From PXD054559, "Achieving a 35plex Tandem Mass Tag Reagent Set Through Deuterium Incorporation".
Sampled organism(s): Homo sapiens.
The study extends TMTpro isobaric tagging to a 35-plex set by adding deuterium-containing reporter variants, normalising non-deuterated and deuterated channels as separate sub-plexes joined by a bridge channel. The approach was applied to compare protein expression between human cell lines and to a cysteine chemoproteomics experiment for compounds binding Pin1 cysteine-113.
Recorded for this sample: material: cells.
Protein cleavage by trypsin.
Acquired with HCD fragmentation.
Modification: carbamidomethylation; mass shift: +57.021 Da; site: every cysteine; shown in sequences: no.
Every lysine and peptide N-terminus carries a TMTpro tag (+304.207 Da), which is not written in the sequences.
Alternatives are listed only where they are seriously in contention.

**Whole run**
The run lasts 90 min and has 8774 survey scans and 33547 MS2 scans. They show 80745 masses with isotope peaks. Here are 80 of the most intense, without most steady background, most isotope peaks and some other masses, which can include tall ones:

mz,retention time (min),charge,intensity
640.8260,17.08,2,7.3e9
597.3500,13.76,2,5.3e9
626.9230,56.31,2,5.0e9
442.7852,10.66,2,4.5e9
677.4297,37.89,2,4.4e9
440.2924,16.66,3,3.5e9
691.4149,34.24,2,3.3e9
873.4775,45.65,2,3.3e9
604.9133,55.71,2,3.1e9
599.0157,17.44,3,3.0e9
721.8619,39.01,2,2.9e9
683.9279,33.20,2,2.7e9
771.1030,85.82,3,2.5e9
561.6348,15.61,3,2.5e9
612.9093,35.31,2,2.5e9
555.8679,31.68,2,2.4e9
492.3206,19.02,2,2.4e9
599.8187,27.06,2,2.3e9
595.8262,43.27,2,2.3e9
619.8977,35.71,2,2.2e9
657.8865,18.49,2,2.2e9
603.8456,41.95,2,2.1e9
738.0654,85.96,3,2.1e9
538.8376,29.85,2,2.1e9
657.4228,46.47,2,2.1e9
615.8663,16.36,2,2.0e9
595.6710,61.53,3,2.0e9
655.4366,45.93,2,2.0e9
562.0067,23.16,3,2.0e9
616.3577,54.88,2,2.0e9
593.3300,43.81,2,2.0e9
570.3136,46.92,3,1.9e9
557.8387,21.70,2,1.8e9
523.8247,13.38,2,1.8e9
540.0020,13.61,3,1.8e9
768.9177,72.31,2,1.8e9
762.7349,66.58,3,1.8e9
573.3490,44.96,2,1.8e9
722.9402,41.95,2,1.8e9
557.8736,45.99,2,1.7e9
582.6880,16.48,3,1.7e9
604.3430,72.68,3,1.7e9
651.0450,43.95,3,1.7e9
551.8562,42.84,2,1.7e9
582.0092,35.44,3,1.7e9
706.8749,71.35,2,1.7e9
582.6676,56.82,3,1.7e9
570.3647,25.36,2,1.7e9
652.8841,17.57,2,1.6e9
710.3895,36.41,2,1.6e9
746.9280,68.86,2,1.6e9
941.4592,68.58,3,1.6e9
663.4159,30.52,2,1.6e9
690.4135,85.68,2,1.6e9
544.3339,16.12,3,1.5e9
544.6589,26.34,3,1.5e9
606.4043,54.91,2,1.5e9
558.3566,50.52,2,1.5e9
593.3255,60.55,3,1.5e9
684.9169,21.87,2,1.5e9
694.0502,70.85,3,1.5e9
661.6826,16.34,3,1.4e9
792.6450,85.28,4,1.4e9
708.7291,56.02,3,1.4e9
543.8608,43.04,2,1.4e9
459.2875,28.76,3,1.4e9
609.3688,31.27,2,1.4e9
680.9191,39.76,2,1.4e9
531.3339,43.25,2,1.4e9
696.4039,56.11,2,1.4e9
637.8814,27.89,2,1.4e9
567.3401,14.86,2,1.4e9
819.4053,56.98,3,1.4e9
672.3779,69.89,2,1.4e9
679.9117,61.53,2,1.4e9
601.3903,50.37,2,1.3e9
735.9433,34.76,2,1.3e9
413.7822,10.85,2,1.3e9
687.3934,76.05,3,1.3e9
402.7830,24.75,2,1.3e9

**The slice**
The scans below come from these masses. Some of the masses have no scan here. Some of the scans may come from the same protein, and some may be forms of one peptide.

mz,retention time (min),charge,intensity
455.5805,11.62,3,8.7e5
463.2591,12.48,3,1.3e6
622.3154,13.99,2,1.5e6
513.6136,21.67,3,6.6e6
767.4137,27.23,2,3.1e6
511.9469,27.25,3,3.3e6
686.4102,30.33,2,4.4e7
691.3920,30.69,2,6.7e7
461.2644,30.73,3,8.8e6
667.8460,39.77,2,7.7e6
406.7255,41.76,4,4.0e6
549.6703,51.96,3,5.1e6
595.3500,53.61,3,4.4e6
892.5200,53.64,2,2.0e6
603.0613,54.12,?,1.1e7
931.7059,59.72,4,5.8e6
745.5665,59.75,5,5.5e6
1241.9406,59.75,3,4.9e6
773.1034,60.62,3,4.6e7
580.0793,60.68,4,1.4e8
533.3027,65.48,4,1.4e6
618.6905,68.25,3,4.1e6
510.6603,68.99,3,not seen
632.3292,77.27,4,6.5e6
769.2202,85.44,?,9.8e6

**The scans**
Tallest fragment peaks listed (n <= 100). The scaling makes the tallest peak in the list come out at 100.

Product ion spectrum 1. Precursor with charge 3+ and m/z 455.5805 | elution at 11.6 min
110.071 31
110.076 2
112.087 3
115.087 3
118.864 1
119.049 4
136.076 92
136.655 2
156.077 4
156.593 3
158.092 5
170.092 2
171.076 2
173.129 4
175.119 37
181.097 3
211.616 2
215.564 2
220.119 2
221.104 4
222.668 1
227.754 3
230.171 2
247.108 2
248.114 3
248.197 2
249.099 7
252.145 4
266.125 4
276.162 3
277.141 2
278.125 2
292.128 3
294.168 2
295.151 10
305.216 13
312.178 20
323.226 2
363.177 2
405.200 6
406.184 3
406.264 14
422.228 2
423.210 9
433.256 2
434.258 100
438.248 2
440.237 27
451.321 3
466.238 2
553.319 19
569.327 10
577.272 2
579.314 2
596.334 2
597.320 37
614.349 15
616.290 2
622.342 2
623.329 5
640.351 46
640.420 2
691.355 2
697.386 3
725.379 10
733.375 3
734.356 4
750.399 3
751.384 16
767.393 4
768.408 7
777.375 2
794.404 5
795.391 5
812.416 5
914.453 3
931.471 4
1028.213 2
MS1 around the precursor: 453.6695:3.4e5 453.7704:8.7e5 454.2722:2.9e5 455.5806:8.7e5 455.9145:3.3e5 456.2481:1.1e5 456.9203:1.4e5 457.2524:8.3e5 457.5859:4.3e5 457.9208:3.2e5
Peak labels:
| m/z | ion |
|---|---|
| 110.07 | Imm-H |
| 112.09 | Imm-R-NH3 |
| 136.08 | Imm-Y |
| 156.59 | y2++ |
| 158.09 | y1-NH3 |
| 175.12 | y1 |
| 266.13 | int. QH |
| 292.13 | int. YQ |
| 294.17 | y2-H2O |
| 295.15 | y2-NH3 |
| 305.22 | cleaved tag |
| 312.18 | y2 |
| 406.26 | a1 |
| 422.23 | y3-H2O |
| 423.21 | y3-NH3 |
| 434.26 | b1 |
| 440.24 | y3 |
| 466.24 | y7++ |
| 553.32 | y4 |
| 569.33 | a2 |
| 579.31 | b2-H2O |
| 597.32 | b2 |
| 622.34 | y5-H2O |
| 623.33 | y5-NH3 |
| 640.35 | y5 |
| 697.39 | a3 |
| 725.38 | b3 |
| 750.40 | y6-H2O |
| 751.38 | y6-NH3 |
| 768.41 | y6 |
| 794.40 | b4-H2O |
| 795.39 | b4-NH3 |
| 812.42 | b4 |
| 914.45 | y7-NH3 |
| 931.47 | y7 |
Leading candidate: EYQSLQHR
Confidence: very strong

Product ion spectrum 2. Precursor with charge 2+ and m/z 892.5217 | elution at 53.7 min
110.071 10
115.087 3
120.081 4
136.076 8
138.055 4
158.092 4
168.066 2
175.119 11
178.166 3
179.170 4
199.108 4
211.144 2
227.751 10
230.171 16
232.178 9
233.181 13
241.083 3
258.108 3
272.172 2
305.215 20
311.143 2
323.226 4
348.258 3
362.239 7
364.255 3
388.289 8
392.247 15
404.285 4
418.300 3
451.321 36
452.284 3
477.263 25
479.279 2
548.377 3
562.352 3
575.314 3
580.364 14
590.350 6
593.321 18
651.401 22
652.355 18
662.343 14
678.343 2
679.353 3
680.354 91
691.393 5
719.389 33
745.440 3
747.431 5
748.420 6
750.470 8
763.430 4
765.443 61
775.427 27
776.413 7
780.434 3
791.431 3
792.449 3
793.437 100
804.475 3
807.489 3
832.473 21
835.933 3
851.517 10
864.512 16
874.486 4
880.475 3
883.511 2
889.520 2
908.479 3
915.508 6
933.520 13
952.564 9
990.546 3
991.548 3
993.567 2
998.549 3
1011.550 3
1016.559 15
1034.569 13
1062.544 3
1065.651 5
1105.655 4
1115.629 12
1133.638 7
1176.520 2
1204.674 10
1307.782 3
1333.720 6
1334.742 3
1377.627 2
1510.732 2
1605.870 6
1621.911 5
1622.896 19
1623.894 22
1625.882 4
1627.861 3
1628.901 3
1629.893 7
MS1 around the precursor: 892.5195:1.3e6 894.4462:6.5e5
Peak labels:
| m/z | ion |
|---|---|
| 305.22 | cleaved tag |
| 362.24 | b1 |
| 451.32 | y1 |
| 477.26 | b2 |
| 562.35 | a3 |
| 580.36 | y2 |
| 590.35 | b3 |
| 651.40 | y3 |
| 691.39 | a4 |
| 719.39 | b4 |
| 750.47 | y4 |
| 804.48 | a5 |
| 832.47 | b5 |
| 851.52 | y5 |
| 883.51 | precursor-H2O++ |
| 915.51 | b6-H2O |
| 933.52 | b6 |
| 952.56 | y6 |
| 1016.56 | b7-H2O |
| 1034.57 | b7 |
| 1065.65 | y7 |
| 1115.63 | b8-H2O |
| 1133.64 | b8 |
| 1204.67 | b9 |
| 1307.78 | y9 |
| 1333.72 | b10 |
Leading candidate: GDLELTTVAEK
Confidence: very strong

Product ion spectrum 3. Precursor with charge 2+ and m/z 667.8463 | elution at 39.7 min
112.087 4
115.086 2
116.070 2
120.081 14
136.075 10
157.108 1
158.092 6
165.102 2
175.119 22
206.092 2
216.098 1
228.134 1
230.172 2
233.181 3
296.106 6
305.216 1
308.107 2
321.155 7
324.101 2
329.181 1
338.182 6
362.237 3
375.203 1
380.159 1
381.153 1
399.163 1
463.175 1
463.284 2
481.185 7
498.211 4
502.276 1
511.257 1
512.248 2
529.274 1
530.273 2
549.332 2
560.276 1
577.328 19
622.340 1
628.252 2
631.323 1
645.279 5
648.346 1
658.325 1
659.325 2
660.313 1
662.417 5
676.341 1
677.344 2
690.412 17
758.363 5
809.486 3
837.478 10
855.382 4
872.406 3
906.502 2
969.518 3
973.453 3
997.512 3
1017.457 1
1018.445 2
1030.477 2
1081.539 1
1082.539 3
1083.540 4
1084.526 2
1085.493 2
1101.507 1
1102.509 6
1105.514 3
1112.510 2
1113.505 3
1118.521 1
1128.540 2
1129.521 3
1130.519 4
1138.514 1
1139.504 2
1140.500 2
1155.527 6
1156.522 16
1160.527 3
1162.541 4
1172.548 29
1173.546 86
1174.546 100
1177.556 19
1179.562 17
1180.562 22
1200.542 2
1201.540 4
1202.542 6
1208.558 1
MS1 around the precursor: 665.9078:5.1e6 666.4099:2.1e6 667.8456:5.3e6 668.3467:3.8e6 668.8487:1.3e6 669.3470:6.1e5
Peak labels:
| m/z | ion |
|---|---|
| 112.09 | Imm-R-NH3 |
| 120.08 | Imm-F |
| 136.08 | Imm-Y |
| 157.11 | y1-H2O |
| 158.09 | y1-NH3 |
| 175.12 | y1 |
| 305.22 | cleaved tag |
| 321.16 | y2-NH3 |
| 329.18 | int. TNL |
| 338.18 | y2 |
| 362.24 | b1 |
| 375.20 | int. NLF |
| 463.28 | b2 |
| 481.19 | y3-NH3 |
| 498.21 | y3 |
| 549.33 | a3 |
| 577.33 | b3 |
| 628.25 | y4-NH3 |
| 645.28 | y4 |
| 659.33 | precursor-NH3++ |
| 662.42 | a4 |
| 690.41 | b4 |
| 758.36 | y5 |
| 809.49 | a5 |
| 837.48 | b5 |
| 855.38 | y6-NH3 |
| 872.41 | y6 |
| 969.52 | a6 |
| 973.45 | y7 |
| 997.51 | b6 |
Leading candidate: GTNLFCYR
Confidence: very strong

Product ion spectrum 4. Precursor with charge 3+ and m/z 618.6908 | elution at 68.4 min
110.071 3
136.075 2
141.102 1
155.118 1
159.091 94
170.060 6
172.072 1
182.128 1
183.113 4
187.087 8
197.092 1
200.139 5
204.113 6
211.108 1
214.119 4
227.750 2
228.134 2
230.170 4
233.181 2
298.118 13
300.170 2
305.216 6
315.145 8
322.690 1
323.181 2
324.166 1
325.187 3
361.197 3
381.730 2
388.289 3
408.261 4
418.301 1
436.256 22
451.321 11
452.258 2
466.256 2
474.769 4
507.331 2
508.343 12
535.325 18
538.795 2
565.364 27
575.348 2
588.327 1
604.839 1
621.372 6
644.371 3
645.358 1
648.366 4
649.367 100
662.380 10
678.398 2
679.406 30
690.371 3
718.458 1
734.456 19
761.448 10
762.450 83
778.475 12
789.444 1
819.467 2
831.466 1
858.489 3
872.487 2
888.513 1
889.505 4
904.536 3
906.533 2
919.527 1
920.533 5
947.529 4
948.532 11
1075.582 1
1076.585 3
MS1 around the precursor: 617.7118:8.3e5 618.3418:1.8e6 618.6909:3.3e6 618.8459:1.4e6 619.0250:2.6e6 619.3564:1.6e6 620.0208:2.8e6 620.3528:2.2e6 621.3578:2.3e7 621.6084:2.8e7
Peak labels:
| m/z | ion |
|---|---|
| 159.09 | Imm-W |
| 172.07 | int. NG |
| 200.14 | int. NI-CO |
| 214.12 | int. VN |
| 228.13 | int. NI |
| 300.17 | int. IW |
| 305.22 | cleaved tag |
| 315.15 | int. WQ |
| 408.26 | a1 |
| 436.26 | b1 |
| 451.32 | y1 |
| 507.33 | a2 |
| 508.34 | y2 |
| 535.33 | b2 |
| 565.36 | y3 |
| 621.37 | a3 |
| 649.37 | b3 |
| 662.38 | y4-NH3 |
| 679.41 | y4 |
| 734.46 | a4 |
| 761.45 | y5-NH3 |
| 762.45 | b4 |
| 778.48 | y5 |
| 889.51 | y6-NH3 |
| 906.53 | y6 |
| 920.53 | a5 |
| 948.53 | b5 |
| 1075.58 | y7-NH3 |
| 1076.59 | b6 |
Leading candidate: MVNIWQVNGGK
Confidence: very strong

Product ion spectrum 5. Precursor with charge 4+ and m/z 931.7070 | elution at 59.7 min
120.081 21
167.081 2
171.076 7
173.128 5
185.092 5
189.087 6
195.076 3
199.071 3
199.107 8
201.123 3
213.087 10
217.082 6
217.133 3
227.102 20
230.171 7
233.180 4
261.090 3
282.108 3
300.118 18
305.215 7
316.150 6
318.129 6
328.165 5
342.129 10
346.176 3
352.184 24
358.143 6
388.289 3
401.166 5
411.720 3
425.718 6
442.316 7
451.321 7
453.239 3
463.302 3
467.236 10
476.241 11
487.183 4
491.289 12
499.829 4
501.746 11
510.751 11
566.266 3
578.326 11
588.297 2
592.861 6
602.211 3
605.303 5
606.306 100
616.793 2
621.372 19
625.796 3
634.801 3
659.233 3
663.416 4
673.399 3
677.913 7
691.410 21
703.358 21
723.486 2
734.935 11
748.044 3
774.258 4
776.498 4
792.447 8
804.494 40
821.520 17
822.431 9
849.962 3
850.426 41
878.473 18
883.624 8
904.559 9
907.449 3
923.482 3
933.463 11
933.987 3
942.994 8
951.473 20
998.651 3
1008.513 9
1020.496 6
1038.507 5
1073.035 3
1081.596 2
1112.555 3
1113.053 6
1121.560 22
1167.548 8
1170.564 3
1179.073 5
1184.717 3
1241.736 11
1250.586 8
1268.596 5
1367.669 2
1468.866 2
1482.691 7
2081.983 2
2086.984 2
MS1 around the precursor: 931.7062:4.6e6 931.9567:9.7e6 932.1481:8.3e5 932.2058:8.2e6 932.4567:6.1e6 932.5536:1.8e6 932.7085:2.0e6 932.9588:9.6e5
Peak labels:
| m/z | ion |
|---|---|
| 120.08 | Imm-F |
| 171.08 | int. TS-H2O |
| 173.13 | int. TV-CO |
| 185.09 | int. DP-CO |
| 189.09 | int. TS |
| 199.07 | int. SE-H2O |
| 199.11 | int. PE-CO |
| 201.12 | int. TV |
| 213.09 | int. DP |
| 217.08 | int. SE |
| 227.10 | int. PE |
| 261.09 | int. EM |
| 300.12 | int. TSE-H2O |
| 305.22 | cleaved tag |
| 316.15 | int. TVD |
| 318.13 | int. TSE |
| 328.17 | int. PFT-H2O |
| 342.13 | int. EDP |
| 346.18 | int. PFT |
| 358.14 | int. PEM |
| 442.32 | y2++ |
| 451.32 | y1 |
| 487.18 | int. PEME |
| 499.83 | y3++ |
| 588.30 | b3-H2O |
| 592.86 | y5++ |
| 606.31 | b3 |
| 621.37 | y6++ |
| 659.23 | int. PEMEGD |
| 677.91 | y7++ |
| 703.36 | b4 |
| 734.94 | y8++ |
| 748.04 | y15+++ |
| 792.45 | y9++ |
| 822.43 | a5 |
| 849.96 | y10++ |
| 850.43 | b5 |
| 878.47 | y11++ |
| 883.62 | y2 |
| 923.48 | a6 |
| 933.46 | b6-H2O |
| 933.99 | y12-H2O++ |
| 942.99 | y12++ |
| 951.47 | b6 |
| 998.65 | y3 |
| 1008.51 | y13++ |
| 1020.50 | b7-H2O |
| 1038.51 | b7 |
| 1073.04 | y14++ |
| 1112.56 | y15-H2O++ |
| 1113.05 | y15-NH3++ |
| 1121.56 | y15++ |
| 1167.55 | b8 |
| 1170.56 | y16-NH3++ |
| 1179.07 | y16++ |
| 1184.72 | y5 |
| 1241.74 | y6 |
| 1250.59 | b9-H2O |
| 1268.60 | b9 |
| 1367.67 | b10 |
| 1468.87 | y8 |
| 1482.69 | b11 |
Leading candidate: GEDPFTSETVDPEMEGDDNLGGEDKK
Confidence: very strong

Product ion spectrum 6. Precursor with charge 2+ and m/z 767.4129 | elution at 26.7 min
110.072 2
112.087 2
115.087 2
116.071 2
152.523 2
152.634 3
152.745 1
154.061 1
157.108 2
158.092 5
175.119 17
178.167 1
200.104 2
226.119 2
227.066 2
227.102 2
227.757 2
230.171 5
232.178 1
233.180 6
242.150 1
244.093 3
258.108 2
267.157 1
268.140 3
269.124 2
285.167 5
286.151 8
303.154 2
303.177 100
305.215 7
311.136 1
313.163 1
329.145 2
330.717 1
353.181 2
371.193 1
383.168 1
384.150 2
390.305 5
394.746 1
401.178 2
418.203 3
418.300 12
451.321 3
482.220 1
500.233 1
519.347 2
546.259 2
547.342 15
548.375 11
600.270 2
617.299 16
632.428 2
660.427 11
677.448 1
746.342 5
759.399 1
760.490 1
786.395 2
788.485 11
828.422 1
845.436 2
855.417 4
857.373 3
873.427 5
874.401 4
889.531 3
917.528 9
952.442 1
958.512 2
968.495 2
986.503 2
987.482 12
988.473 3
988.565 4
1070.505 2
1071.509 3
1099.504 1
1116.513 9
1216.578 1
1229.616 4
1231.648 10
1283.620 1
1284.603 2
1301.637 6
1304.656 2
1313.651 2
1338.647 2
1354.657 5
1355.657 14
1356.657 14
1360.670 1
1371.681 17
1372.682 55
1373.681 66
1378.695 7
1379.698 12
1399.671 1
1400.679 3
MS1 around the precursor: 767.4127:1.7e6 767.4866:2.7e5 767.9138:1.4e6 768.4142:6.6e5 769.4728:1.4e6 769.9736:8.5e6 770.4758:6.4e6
Peak labels:
| m/z | ion |
|---|---|
| 112.09 | Imm-R-NH3 |
| 157.11 | y1-H2O |
| 158.09 | y1-NH3 |
| 175.12 | y1 |
| 200.10 | int. AQ |
| 242.15 | int. LQ |
| 244.09 | int. QD |
| 258.11 | int. QE |
| 285.17 | y2-H2O |
| 286.15 | y2-NH3 |
| 303.18 | y2 |
| 305.22 | cleaved tag |
| 311.14 | int. QEA-H2O |
| 329.15 | int. QEA |
| 353.18 | int. ELQ-H2O |
| 371.19 | int. ELQ |
| 390.31 | a1 |
| 401.18 | y3-NH3 |
| 418.20 | y3 |
| 418.30 | b1 |
| 500.23 | int. ELQE |
| 519.35 | a2 |
| 546.26 | y4 |
| 547.34 | b2 |
| 600.27 | y5-NH3 |
| 617.30 | y5 |
| 632.43 | a3 |
| 660.43 | b3 |
| 746.34 | y6 |
| 760.49 | a4 |
| 788.49 | b4 |
| 857.37 | y7-NH3 |
| 874.40 | y7 |
| 889.53 | a5 |
| 917.53 | b5 |
| 987.48 | y8 |
| 988.57 | b6 |
| 1099.50 | y9-NH3 |
| 1116.51 | y9 |
| 1231.65 | b8 |
Leading candidate: LELQEAQDQR
Confidence: very strong

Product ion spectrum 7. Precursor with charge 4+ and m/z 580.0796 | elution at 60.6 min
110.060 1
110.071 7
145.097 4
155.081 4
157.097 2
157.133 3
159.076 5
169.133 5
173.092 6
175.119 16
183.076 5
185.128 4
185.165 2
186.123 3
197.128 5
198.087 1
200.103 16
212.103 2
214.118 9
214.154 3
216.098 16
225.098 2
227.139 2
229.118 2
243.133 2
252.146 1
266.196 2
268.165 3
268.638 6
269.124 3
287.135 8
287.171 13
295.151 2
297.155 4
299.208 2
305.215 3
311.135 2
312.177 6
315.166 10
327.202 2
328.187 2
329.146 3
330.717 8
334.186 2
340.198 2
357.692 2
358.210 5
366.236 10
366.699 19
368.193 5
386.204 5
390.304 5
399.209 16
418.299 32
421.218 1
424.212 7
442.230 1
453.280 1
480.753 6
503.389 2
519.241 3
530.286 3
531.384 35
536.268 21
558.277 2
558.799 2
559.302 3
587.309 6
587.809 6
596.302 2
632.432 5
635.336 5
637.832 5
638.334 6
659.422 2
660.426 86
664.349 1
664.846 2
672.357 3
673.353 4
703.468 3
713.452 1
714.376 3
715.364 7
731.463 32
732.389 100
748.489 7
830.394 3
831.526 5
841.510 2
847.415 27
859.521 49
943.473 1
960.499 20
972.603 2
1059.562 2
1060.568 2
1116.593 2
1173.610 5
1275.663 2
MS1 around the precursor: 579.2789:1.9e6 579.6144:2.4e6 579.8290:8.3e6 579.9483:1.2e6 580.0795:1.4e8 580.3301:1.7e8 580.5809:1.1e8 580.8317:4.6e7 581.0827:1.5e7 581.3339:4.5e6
Peak labels:
| m/z | ion |
|---|---|
| 110.07 | Imm-H |
| 145.10 | int. AT-CO |
| 155.08 | int. AT-H2O |
| 157.10 | int. GV |
| 157.13 | int. IA-CO |
| 159.08 | int. TG |
| 169.13 | int. PV-CO |
| 173.09 | int. AT |
| 175.12 | y1 |
| 185.13 | int. IA |
| 197.13 | int. PV |
| 198.09 | int. TGG-H2O |
| 200.10 | int. AQ |
| 214.12 | int. GGV |
| 216.10 | int. TGG |
| 225.10 | int. HS |
| 229.12 | int. ID |
| 243.13 | int. LE |
| 268.64 | y4++ |
| 287.14 | int. ATGG |
| 295.15 | y2-NH3 |
| 305.22 | cleaved tag |
| 311.14 | int. EAQ-H2O |
| 312.18 | y2 |
| 315.17 | int. TGGV |
| 327.20 | int. GGVI |
| 328.19 | int. VID |
| 329.15 | int. EAQ |
| 334.19 | int. PVH |
| 357.69 | y6-H2O++ |
| 366.70 | y6++ |
| 390.30 | a1 |
| 399.21 | y3 |
| 418.30 | b1 |
| 421.22 | int. PVHS |
| 424.21 | y7++ |
| 442.23 | int. LEAQ |
| 480.75 | y8++ |
| 503.39 | a2 |
| 519.24 | y4-NH3 |
| 530.29 | y9++ |
| 531.38 | b2 |
| 536.27 | y4 |
| 558.28 | int. PVHSH |
| 558.80 | y10++ |
| 559.30 | y10++ isotope |
| 587.31 | y11++ |
| 587.81 | y11++ isotope |
| 632.43 | a3 |
| 635.34 | y5 |
| 637.83 | y12++ |
| 638.33 | y12++ isotope |
| 660.43 | b3 |
| 664.35 | y13-H2O++ |
| 664.85 | y13-H2O++ isotope |
| 673.35 | y13++ |
| 703.47 | a4 |
| 713.45 | b4-H2O |
| 714.38 | y6-H2O |
| 715.36 | y6-NH3 |
| 731.46 | b4 |
| 732.39 | y6 |
| 830.39 | y7-NH3 |
| 831.53 | a5 |
| 841.51 | b5-H2O |
| 847.42 | y7 |
| 859.52 | b5 |
| 943.47 | y8-NH3 |
| 960.50 | y8 |
| 972.60 | b6 |
| 1059.56 | y9 |
| 1060.57 | y9 isotope |
| 1116.59 | y10 |
| 1173.61 | y11 |
Leading candidate: LLEAQIATGGVIDPVHSHR
Confidence: very strong

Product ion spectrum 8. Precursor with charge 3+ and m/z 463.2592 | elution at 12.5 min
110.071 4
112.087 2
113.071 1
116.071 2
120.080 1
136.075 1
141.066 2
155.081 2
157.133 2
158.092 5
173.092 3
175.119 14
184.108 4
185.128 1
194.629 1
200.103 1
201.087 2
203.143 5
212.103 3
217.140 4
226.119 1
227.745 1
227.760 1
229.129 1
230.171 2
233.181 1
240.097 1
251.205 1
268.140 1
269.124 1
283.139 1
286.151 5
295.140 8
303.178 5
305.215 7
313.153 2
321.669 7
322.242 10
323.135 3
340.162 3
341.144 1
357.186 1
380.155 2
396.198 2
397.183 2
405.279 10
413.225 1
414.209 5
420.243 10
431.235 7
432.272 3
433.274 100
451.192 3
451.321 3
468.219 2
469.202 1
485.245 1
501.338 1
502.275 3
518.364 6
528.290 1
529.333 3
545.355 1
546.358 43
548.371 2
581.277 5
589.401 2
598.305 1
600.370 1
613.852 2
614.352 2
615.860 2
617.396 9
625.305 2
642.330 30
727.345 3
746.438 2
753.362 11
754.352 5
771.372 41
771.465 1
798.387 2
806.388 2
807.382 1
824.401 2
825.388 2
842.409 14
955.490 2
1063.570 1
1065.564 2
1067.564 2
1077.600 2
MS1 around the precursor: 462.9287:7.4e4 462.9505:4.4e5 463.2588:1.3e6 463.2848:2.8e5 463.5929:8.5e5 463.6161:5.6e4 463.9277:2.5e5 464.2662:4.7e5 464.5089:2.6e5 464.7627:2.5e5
Peak labels:
| m/z | ion |
|---|---|
| 112.09 | Imm-R-NH3 |
| 113.07 | int. GT[Dehydrated]-CO |
| 141.07 | int. GT[Dehydrated] |
| 155.08 | int. T[Dehydrated]A |
| 157.13 | int. LA-CO |
| 158.09 | y1-NH3 |
| 173.09 | int. AE-CO |
| 175.12 | y1 |
| 185.13 | int. LA |
| 200.10 | int. AQ |
| 201.09 | int. AE |
| 212.10 | int. GT[Dehydrated]A |
| 283.14 | int. T[Dehydrated]AQ |
| 286.15 | y2-NH3 |
| 303.18 | y2 |
| 305.22 | cleaved tag |
| 313.15 | y6-NH3++ |
| 321.67 | y6++ |
| 340.16 | int. GT[Dehydrated]AQ |
| 341.14 | int. AEGT[Dehydrated] |
| 405.28 | a1 |
| 413.23 | y3-H2O |
| 414.21 | y3-NH3 |
| 431.24 | y3 |
| 433.27 | b1 |
| 485.25 | y4-NH3 |
| 502.28 | y4 |
| 518.36 | a2 |
| 529.33 | b2-NH3 |
| 546.36 | b2 |
| 589.40 | a3 |
| 600.37 | b3-NH3 |
| 617.40 | b3 |
| 625.31 | y6-NH3 |
| 642.33 | y6 |
| 746.44 | b4 |
| 753.36 | y7-H2O |
| 754.35 | y7-NH3 |
| 771.37 | y7 |
| 824.40 | y8-H2O |
| 825.39 | y8-NH3 |
| 842.41 | y8 |
| 955.49 | y9 |
| 1067.56 | b8-H2O |
Leading candidate: QLAEGT[Dehydrated]AQQR
Confidence: strong

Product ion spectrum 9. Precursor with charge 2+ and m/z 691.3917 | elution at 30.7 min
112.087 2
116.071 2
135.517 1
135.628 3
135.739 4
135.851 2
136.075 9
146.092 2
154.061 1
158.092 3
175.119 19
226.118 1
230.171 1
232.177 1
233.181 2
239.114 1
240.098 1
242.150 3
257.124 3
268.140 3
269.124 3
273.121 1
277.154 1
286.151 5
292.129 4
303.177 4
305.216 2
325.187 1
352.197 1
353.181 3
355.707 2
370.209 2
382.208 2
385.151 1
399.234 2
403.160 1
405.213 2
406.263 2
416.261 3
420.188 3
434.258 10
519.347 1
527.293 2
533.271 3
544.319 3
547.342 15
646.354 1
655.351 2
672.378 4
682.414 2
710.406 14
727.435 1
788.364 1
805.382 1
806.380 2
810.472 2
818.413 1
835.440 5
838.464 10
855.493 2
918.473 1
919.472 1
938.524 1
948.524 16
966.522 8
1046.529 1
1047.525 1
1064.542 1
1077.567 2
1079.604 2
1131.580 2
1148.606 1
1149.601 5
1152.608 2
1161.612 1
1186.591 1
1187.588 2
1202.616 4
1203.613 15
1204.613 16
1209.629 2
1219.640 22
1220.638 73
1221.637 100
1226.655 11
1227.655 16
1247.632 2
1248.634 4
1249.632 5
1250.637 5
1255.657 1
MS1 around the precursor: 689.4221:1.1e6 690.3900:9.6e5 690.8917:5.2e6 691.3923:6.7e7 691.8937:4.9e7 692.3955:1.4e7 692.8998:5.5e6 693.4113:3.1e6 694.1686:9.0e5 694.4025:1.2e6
Peak labels:
| m/z | ion |
|---|---|
| 112.09 | Imm-R-NH3 |
| 136.08 | Imm-Y |
| 158.09 | y1-NH3 |
| 175.12 | y1 |
| 286.15 | y2-NH3 |
| 303.18 | y2 |
| 305.22 | cleaved tag |
| 370.21 | int. QQL |
| 399.23 | y3-NH3 |
| 405.21 | int. LYQ |
| 406.26 | a1 |
| 416.26 | y3 |
| 420.19 | int. YQQ |
| 434.26 | b1 |
| 519.35 | a2 |
| 527.29 | y4-NH3 |
| 533.27 | int. LYQQ |
| 544.32 | y4 |
| 547.34 | b2 |
| 655.35 | y5-NH3 |
| 672.38 | y5 |
| 682.41 | a3 |
| 710.41 | b3 |
| 810.47 | a4 |
| 818.41 | y6-NH3 |
| 835.44 | y6 |
| 838.46 | b4 |
| 938.52 | a5 |
| 948.52 | y7 |
| 966.52 | b5 |
| 1079.60 | b6 |
Leading candidate: ELYQQLQR
Confidence: very strong

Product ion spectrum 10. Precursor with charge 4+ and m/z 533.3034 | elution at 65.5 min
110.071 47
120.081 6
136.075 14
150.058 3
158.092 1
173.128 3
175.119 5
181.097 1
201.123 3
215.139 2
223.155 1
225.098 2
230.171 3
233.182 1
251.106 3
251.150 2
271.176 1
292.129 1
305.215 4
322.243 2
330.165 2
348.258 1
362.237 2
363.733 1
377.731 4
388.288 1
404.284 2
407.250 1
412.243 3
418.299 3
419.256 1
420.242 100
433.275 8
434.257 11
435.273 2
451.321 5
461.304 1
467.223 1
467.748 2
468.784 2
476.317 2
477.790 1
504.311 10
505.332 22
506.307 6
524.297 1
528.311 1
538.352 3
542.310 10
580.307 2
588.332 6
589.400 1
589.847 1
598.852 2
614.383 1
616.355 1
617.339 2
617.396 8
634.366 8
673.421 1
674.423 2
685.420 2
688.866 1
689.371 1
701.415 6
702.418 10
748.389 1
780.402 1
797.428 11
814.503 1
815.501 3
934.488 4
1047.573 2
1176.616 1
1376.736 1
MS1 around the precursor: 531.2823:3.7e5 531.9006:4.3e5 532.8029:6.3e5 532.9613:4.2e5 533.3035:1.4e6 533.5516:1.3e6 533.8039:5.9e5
Peak labels:
| m/z | ion |
|---|---|
| 110.07 | Imm-H |
| 120.08 | Imm-F |
| 136.08 | Imm-Y |
| 158.09 | y1-NH3 |
| 173.13 | int. SL-CO |
| 175.12 | y1 |
| 201.12 | int. SL |
| 223.16 | int. LH-CO |
| 225.10 | int. HS |
| 251.15 | int. LH |
| 271.18 | y2-NH3 |
| 292.13 | int. YQ |
| 305.22 | cleaved tag |
| 330.17 | int. SLE |
| 377.73 | b4++ |
| 412.24 | b5-H2O++ |
| 433.28 | b1 |
| 435.27 | y3 |
| 467.22 | int. HSLE |
| 467.75 | y7++ |
| 468.78 | b6-H2O++ |
| 476.32 | a2 |
| 477.79 | b6++ |
| 504.31 | b2 |
| 506.31 | y4 |
| 524.30 | y8++ |
| 542.31 | b7++ |
| 580.31 | y9-NH3++ |
| 589.40 | a3 |
| 589.85 | b8-H2O++ |
| 598.85 | b8++ |
| 617.34 | y5-NH3 |
| 617.40 | b3 |
| 634.37 | y5 |
| 688.87 | y11++ |
| 689.37 | y11++ isotope |
| 748.39 | y12-H2O++ |
| 780.40 | y6-NH3 |
| 797.43 | y6 |
| 934.49 | y7 |
| 1047.57 | y8 |
| 1176.62 | y9 |
| 1376.74 | y11 |
Leading candidate: QALHSLELHYQAFLR
Confidence: strong

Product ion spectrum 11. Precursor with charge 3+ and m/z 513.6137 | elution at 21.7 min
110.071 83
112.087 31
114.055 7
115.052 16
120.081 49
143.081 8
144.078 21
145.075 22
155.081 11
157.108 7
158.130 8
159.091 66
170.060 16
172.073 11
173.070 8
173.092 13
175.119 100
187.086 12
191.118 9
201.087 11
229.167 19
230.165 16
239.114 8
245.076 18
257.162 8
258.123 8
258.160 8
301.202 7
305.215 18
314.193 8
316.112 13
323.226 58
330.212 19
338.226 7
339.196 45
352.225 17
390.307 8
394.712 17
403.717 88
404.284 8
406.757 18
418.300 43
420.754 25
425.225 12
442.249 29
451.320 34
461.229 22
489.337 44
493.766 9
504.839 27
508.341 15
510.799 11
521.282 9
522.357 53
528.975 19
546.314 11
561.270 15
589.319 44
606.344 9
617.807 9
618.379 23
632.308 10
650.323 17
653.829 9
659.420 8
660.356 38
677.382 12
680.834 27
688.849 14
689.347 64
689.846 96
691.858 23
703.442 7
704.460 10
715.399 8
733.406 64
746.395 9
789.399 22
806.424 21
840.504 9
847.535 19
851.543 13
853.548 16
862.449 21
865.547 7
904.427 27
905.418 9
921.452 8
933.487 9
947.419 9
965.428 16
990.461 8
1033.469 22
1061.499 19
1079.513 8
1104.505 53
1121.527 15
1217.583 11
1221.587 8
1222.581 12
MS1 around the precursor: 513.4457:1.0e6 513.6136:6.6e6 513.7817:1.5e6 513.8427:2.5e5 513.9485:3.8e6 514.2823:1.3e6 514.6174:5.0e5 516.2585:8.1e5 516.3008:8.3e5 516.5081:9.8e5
Peak labels:
| m/z | ion |
|---|---|
| 112.09 | Imm-R-NH3 |
| 120.08 | Imm-F |
| 157.11 | y1-H2O |
| 173.09 | int. AE-CO |
| 175.12 | y1 |
| 201.09 | int. AE |
| 245.08 | int. ED |
| 305.22 | cleaved tag |
| 314.19 | y2-NH3 |
| 316.11 | int. AED |
| 339.20 | y5++ |
| 390.31 | a1 |
| 394.71 | y6-H2O++ |
| 403.72 | y6++ |
| 418.30 | b1 |
| 442.25 | y3-NH3 |
| 461.23 | y7++ |
| 489.34 | b2 |
| 561.27 | y9++ |
| 589.32 | y4-NH3 |
| 606.34 | y4 |
| 618.38 | b3 |
| 660.36 | y5-NH3 |
| 677.38 | y5 |
| 715.40 | b4-H2O |
| 733.41 | b4 |
| 789.40 | y6-NH3 |
| 806.42 | y6 |
| 862.45 | b5 |
| 904.43 | y7-NH3 |
| 921.45 | y7 |
| 933.49 | b6 |
| 1033.47 | y8-NH3 |
| 1104.51 | y9-NH3 |
| 1121.53 | y9 |
Leading candidate: LAEDEAFQRR
Confidence: very strong

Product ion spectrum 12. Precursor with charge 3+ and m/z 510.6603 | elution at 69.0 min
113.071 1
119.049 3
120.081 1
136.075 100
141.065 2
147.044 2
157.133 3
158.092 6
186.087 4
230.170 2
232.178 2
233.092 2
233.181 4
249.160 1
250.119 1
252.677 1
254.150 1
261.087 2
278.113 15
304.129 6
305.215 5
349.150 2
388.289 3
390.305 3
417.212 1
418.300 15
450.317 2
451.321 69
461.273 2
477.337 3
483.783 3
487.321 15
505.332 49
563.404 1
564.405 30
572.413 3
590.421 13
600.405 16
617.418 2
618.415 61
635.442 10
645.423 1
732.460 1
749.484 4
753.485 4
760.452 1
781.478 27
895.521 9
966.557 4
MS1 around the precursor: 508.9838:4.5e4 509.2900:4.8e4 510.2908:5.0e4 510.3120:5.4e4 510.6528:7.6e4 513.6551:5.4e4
Peak labels:
| m/z | ion |
|---|---|
| 136.08 | Imm-Y |
| 158.09 | int. NA-CO |
| 186.09 | int. NA |
| 250.12 | int. YN-CO |
| 278.11 | int. YN |
| 305.22 | cleaved tag |
| 349.15 | int. YNA |
| 390.31 | a1 |
| 418.30 | b1 |
| 451.32 | y1 |
| 477.34 | a2 |
| 487.32 | b2-H2O |
| 505.33 | b2 |
| 564.41 | y2 |
| 590.42 | a3 |
| 600.41 | b3-H2O |
| 618.42 | b3 |
| 635.44 | y3 |
| 732.46 | y4-NH3 |
| 749.48 | y4 |
| 753.49 | a4 |
| 781.48 | b4 |
| 895.52 | b5 |
| 966.56 | b6 |
Leading candidate: LSIYNALK
Confidence: strong

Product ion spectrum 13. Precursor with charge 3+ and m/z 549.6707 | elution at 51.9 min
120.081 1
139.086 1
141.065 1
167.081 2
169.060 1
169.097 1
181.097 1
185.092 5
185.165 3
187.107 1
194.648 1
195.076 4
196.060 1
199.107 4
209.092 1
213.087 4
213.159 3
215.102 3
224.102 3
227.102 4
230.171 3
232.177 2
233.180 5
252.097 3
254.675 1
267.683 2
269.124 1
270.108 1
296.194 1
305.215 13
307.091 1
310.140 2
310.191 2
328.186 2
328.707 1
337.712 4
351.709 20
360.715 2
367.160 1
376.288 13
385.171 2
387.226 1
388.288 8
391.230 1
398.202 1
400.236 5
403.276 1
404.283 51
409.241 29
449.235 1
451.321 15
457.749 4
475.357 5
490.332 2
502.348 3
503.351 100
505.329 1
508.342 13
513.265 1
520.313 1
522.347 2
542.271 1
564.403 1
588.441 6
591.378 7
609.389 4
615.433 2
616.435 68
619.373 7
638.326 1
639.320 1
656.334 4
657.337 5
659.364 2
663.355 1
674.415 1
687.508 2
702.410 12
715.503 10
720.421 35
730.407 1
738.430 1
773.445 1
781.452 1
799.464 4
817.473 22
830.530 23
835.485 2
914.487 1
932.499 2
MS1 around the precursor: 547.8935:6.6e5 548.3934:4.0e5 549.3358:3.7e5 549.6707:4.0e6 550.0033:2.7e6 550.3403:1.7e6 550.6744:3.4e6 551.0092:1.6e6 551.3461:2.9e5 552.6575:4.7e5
Peak labels: -
Leading candidate: no peptide assigned

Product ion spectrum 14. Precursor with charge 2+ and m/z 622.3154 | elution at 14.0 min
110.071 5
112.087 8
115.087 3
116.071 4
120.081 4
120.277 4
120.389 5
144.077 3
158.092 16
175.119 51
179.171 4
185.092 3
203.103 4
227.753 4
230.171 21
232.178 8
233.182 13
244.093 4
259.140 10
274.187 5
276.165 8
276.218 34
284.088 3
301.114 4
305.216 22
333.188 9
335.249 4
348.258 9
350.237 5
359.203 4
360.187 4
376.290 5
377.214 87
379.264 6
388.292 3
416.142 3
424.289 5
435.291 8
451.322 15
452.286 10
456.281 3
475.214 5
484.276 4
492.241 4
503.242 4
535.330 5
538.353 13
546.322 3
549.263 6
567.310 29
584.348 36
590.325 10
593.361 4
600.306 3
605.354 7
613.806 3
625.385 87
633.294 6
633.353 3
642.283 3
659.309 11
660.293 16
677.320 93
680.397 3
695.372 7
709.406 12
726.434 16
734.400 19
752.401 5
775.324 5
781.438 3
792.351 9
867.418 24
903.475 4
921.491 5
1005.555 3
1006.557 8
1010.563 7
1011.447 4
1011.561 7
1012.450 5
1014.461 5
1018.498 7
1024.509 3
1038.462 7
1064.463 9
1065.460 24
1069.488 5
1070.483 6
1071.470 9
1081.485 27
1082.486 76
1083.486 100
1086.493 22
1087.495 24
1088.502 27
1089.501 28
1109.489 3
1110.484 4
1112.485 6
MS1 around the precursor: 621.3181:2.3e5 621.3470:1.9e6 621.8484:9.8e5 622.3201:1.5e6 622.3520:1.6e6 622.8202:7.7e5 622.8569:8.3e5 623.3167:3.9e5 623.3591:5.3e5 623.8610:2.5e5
Peak labels:
| m/z | ion |
|---|---|
| 112.09 | Imm-R-NH3 |
| 120.08 | Imm-F |
| 158.09 | y1-NH3 |
| 175.12 | y1 |
| 259.14 | y2-NH3 |
| 276.17 | y2 |
| 301.11 | int. DQG |
| 305.22 | cleaved tag |
| 359.20 | y3-H2O |
| 360.19 | y3-NH3 |
| 377.21 | y3 |
| 416.14 | int. DQGD |
| 424.29 | a1 |
| 452.29 | b1 |
| 475.21 | y4-NH3 |
| 492.24 | y4 |
| 549.26 | y5 |
| 567.31 | b2 |
| 613.81 | precursor-NH3++ |
| 659.31 | y6-H2O |
| 660.29 | y6-NH3 |
| 677.32 | y6 |
| 695.37 | b3 |
| 775.32 | y7-NH3 |
| 792.35 | y7 |
| 867.42 | b5 |
Leading candidate: FDQGDTTR
Confidence: very strong

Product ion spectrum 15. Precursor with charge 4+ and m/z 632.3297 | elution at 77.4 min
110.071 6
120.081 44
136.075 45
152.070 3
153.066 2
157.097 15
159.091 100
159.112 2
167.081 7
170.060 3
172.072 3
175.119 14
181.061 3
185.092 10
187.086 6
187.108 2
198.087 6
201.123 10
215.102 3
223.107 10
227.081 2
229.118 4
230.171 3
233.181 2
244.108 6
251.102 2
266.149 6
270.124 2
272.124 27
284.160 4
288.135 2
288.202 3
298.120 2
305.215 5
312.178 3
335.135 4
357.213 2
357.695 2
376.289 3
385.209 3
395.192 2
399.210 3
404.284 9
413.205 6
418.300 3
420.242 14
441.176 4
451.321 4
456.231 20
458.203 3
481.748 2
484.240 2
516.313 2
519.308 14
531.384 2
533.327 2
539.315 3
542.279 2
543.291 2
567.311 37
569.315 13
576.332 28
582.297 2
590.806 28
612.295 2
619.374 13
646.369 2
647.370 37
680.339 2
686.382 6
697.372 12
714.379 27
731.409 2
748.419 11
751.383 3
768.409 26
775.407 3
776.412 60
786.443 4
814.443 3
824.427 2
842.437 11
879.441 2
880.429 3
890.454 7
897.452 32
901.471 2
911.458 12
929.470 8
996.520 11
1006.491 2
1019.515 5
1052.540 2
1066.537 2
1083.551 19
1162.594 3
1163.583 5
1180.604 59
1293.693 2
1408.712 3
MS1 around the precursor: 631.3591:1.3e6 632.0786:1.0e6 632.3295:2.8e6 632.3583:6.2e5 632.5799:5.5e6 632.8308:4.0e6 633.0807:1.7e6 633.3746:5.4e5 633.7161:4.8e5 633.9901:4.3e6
Peak labels:
| m/z | ion |
|---|---|
| 110.07 | Imm-H |
| 157.10 | int. GV |
| 159.09 | Imm-W |
| 159.11 | int. SV-CO |
| 167.08 | int. PS-H2O |
| 175.12 | y1 |
| 185.09 | int. PS |
| 187.11 | int. SV |
| 201.12 | int. DL-CO |
| 215.10 | int. VD |
| 229.12 | int. DL |
| 244.11 | int. WG |
| 266.15 | int. PSV-H2O |
| 272.12 | int. GVD |
| 284.16 | int. PSV |
| 305.22 | cleaved tag |
| 312.18 | y2 |
| 376.29 | a1 |
| 385.21 | int. GVDL |
| 399.21 | y3 |
| 404.28 | b1 |
| 413.21 | int. DLPS |
| 456.23 | y4 |
| 458.20 | int. WGVD |
| 484.24 | int. PSVEA |
| 519.31 | b2 |
| 542.28 | y10++ |
| 569.32 | y5 |
| 576.33 | b3 |
| 582.30 | y11-NH3++ |
| 590.81 | y11++ |
| 612.30 | int. PSVEAQ |
| 619.37 | a4 |
| 647.37 | b4 |
| 697.37 | y6 |
| 748.42 | a5 |
| 751.38 | y7-NH3 |
| 768.41 | y7 |
| 776.41 | b5 |
| 879.44 | y8-H2O |
| 880.43 | y8-NH3 |
| 897.45 | y8 |
| 996.52 | y9 |
| 1019.52 | b7 |
| 1083.55 | y10 |
| 1162.59 | y11-H2O |
| 1163.58 | y11-NH3 |
| 1180.60 | y11 |
| 1293.69 | y12 |
| 1408.71 | y13 |
Leading candidate: VDGAEWGVDLPSVEAQLGSHR
Confidence: very strong

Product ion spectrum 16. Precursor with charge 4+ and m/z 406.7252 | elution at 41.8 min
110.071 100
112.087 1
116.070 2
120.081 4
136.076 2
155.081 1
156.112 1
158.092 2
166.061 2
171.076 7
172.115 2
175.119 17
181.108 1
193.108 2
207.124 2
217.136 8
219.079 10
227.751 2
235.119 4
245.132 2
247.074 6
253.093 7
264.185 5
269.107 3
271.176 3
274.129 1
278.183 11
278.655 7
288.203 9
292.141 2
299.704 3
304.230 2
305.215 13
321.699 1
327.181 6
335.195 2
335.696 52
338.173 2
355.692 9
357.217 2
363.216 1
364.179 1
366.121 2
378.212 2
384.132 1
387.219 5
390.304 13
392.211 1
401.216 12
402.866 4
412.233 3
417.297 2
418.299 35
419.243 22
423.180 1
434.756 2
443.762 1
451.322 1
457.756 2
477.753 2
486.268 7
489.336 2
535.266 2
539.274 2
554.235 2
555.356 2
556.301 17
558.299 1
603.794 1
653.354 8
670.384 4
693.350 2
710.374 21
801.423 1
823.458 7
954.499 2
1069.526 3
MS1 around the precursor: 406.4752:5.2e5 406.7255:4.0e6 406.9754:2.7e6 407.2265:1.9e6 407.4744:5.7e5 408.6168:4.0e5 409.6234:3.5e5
Peak labels:
| m/z | ion |
|---|---|
| 110.07 | Imm-H |
| 112.09 | Imm-R-NH3 |
| 155.08 | int. GP |
| 158.09 | y1-NH3 |
| 175.12 | y1 |
| 207.12 | int. PH-CO |
| 217.14 | int. ML-CO |
| 219.08 | int. DM-CO |
| 235.12 | int. PH |
| 245.13 | int. ML |
| 247.07 | int. DM |
| 253.09 | int. HD |
| 269.11 | int. HM |
| 271.18 | y2-NH3 |
| 278.18 | b2++ |
| 278.66 | y4++ |
| 288.20 | y2 |
| 292.14 | int. GPH |
| 305.22 | cleaved tag |
| 327.18 | y5++ |
| 335.70 | b3++ |
| 355.69 | y6++ |
| 384.13 | int. HDM |
| 390.30 | a1 |
| 392.21 | b4-H2O++ |
| 401.22 | b4++ |
| 402.87 | y10+++ |
| 412.23 | y7++ |
| 418.30 | b1 |
| 419.24 | y3 |
| 423.18 | int. GPHM |
| 457.76 | b5++ |
| 477.75 | y8++ |
| 486.27 | b6++ |
| 535.27 | y9++ |
| 539.27 | y4-NH3 |
| 555.36 | b2 |
| 556.30 | y4 |
| 603.79 | y10++ |
| 653.35 | y5 |
| 670.38 | b3 |
| 693.35 | y6-NH3 |
| 710.37 | y6 |
| 801.42 | b4 |
| 823.46 | y7 |
| 954.50 | y8 |
| 1069.53 | y9 |
Leading candidate: LHDMLGPHMLR
Confidence: very strong

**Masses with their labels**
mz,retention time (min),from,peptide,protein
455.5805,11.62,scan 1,EYQSLQHR,RCOR3
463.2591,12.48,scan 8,QLAEGT[Dehydrated]AQQR,PLEC
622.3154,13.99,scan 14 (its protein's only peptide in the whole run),FDQGDTTR,F11R (rests on one peptide)
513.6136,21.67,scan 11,LAEDEAFQRR,PLEC
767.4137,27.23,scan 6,LELQEAQDQR,CLIP2
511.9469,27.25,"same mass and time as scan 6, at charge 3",LELQEAQDQR,CLIP2
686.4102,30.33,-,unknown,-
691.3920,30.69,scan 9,ELYQQLQR,PLEC
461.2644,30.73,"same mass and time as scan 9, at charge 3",ELYQQLQR,PLEC
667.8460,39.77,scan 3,GTNLFCYR,RTKN
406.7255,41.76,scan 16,LHDMLGPHMLR,CHD4
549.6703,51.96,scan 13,unknown,-
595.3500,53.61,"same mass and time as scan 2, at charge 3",GDLELTTVAEK,a variant or close relative of CLIP2
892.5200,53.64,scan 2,GDLELTTVAEK,a variant or close relative of CLIP2
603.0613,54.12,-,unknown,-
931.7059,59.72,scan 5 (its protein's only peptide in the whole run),GEDPFTSETVDPEMEGDDNLGGEDKK,AKAP8 (rests on one peptide)
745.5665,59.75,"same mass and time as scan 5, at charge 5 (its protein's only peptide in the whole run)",GEDPFTSETVDPEMEGDDNLGGEDKK,AKAP8 (rests on one peptide)
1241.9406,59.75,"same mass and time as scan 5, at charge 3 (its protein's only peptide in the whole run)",GEDPFTSETVDPEMEGDDNLGGEDKK,AKAP8 (rests on one peptide)
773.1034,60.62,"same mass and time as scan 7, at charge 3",LLEAQIATGGVIDPVHSHR,PLEC (or a close relative)
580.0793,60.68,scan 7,LLEAQIATGGVIDPVHSHR,PLEC (or a close relative)
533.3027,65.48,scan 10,QALHSLELHYQAFLR,PLEC
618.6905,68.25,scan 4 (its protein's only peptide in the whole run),MVNIWQVNGGK,HERC1 (rests on one peptide)
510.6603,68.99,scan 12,LSIYNALK,PLEC
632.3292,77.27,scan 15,VDGAEWGVDLPSVEAQLGSHR,PLEC
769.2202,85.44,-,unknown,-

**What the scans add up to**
- Scans 2 and 6: 2 peptides of CAP-Gly domain-containing linker protein 2 (CLIP2, Q9UDT6) or of its close relatives.
- Scans 7, 8, 9, 10, 11, 12 and 15: 7 peptides of Plectin (PLEC, Q15149). These scans cover residues 676-696, 1061-1075, 1836-1845, 2006-2015, 2942-2960, 3132-3139 and 3175-3182 of its 4684 residues. 1 of the peptides could also come from a close relative.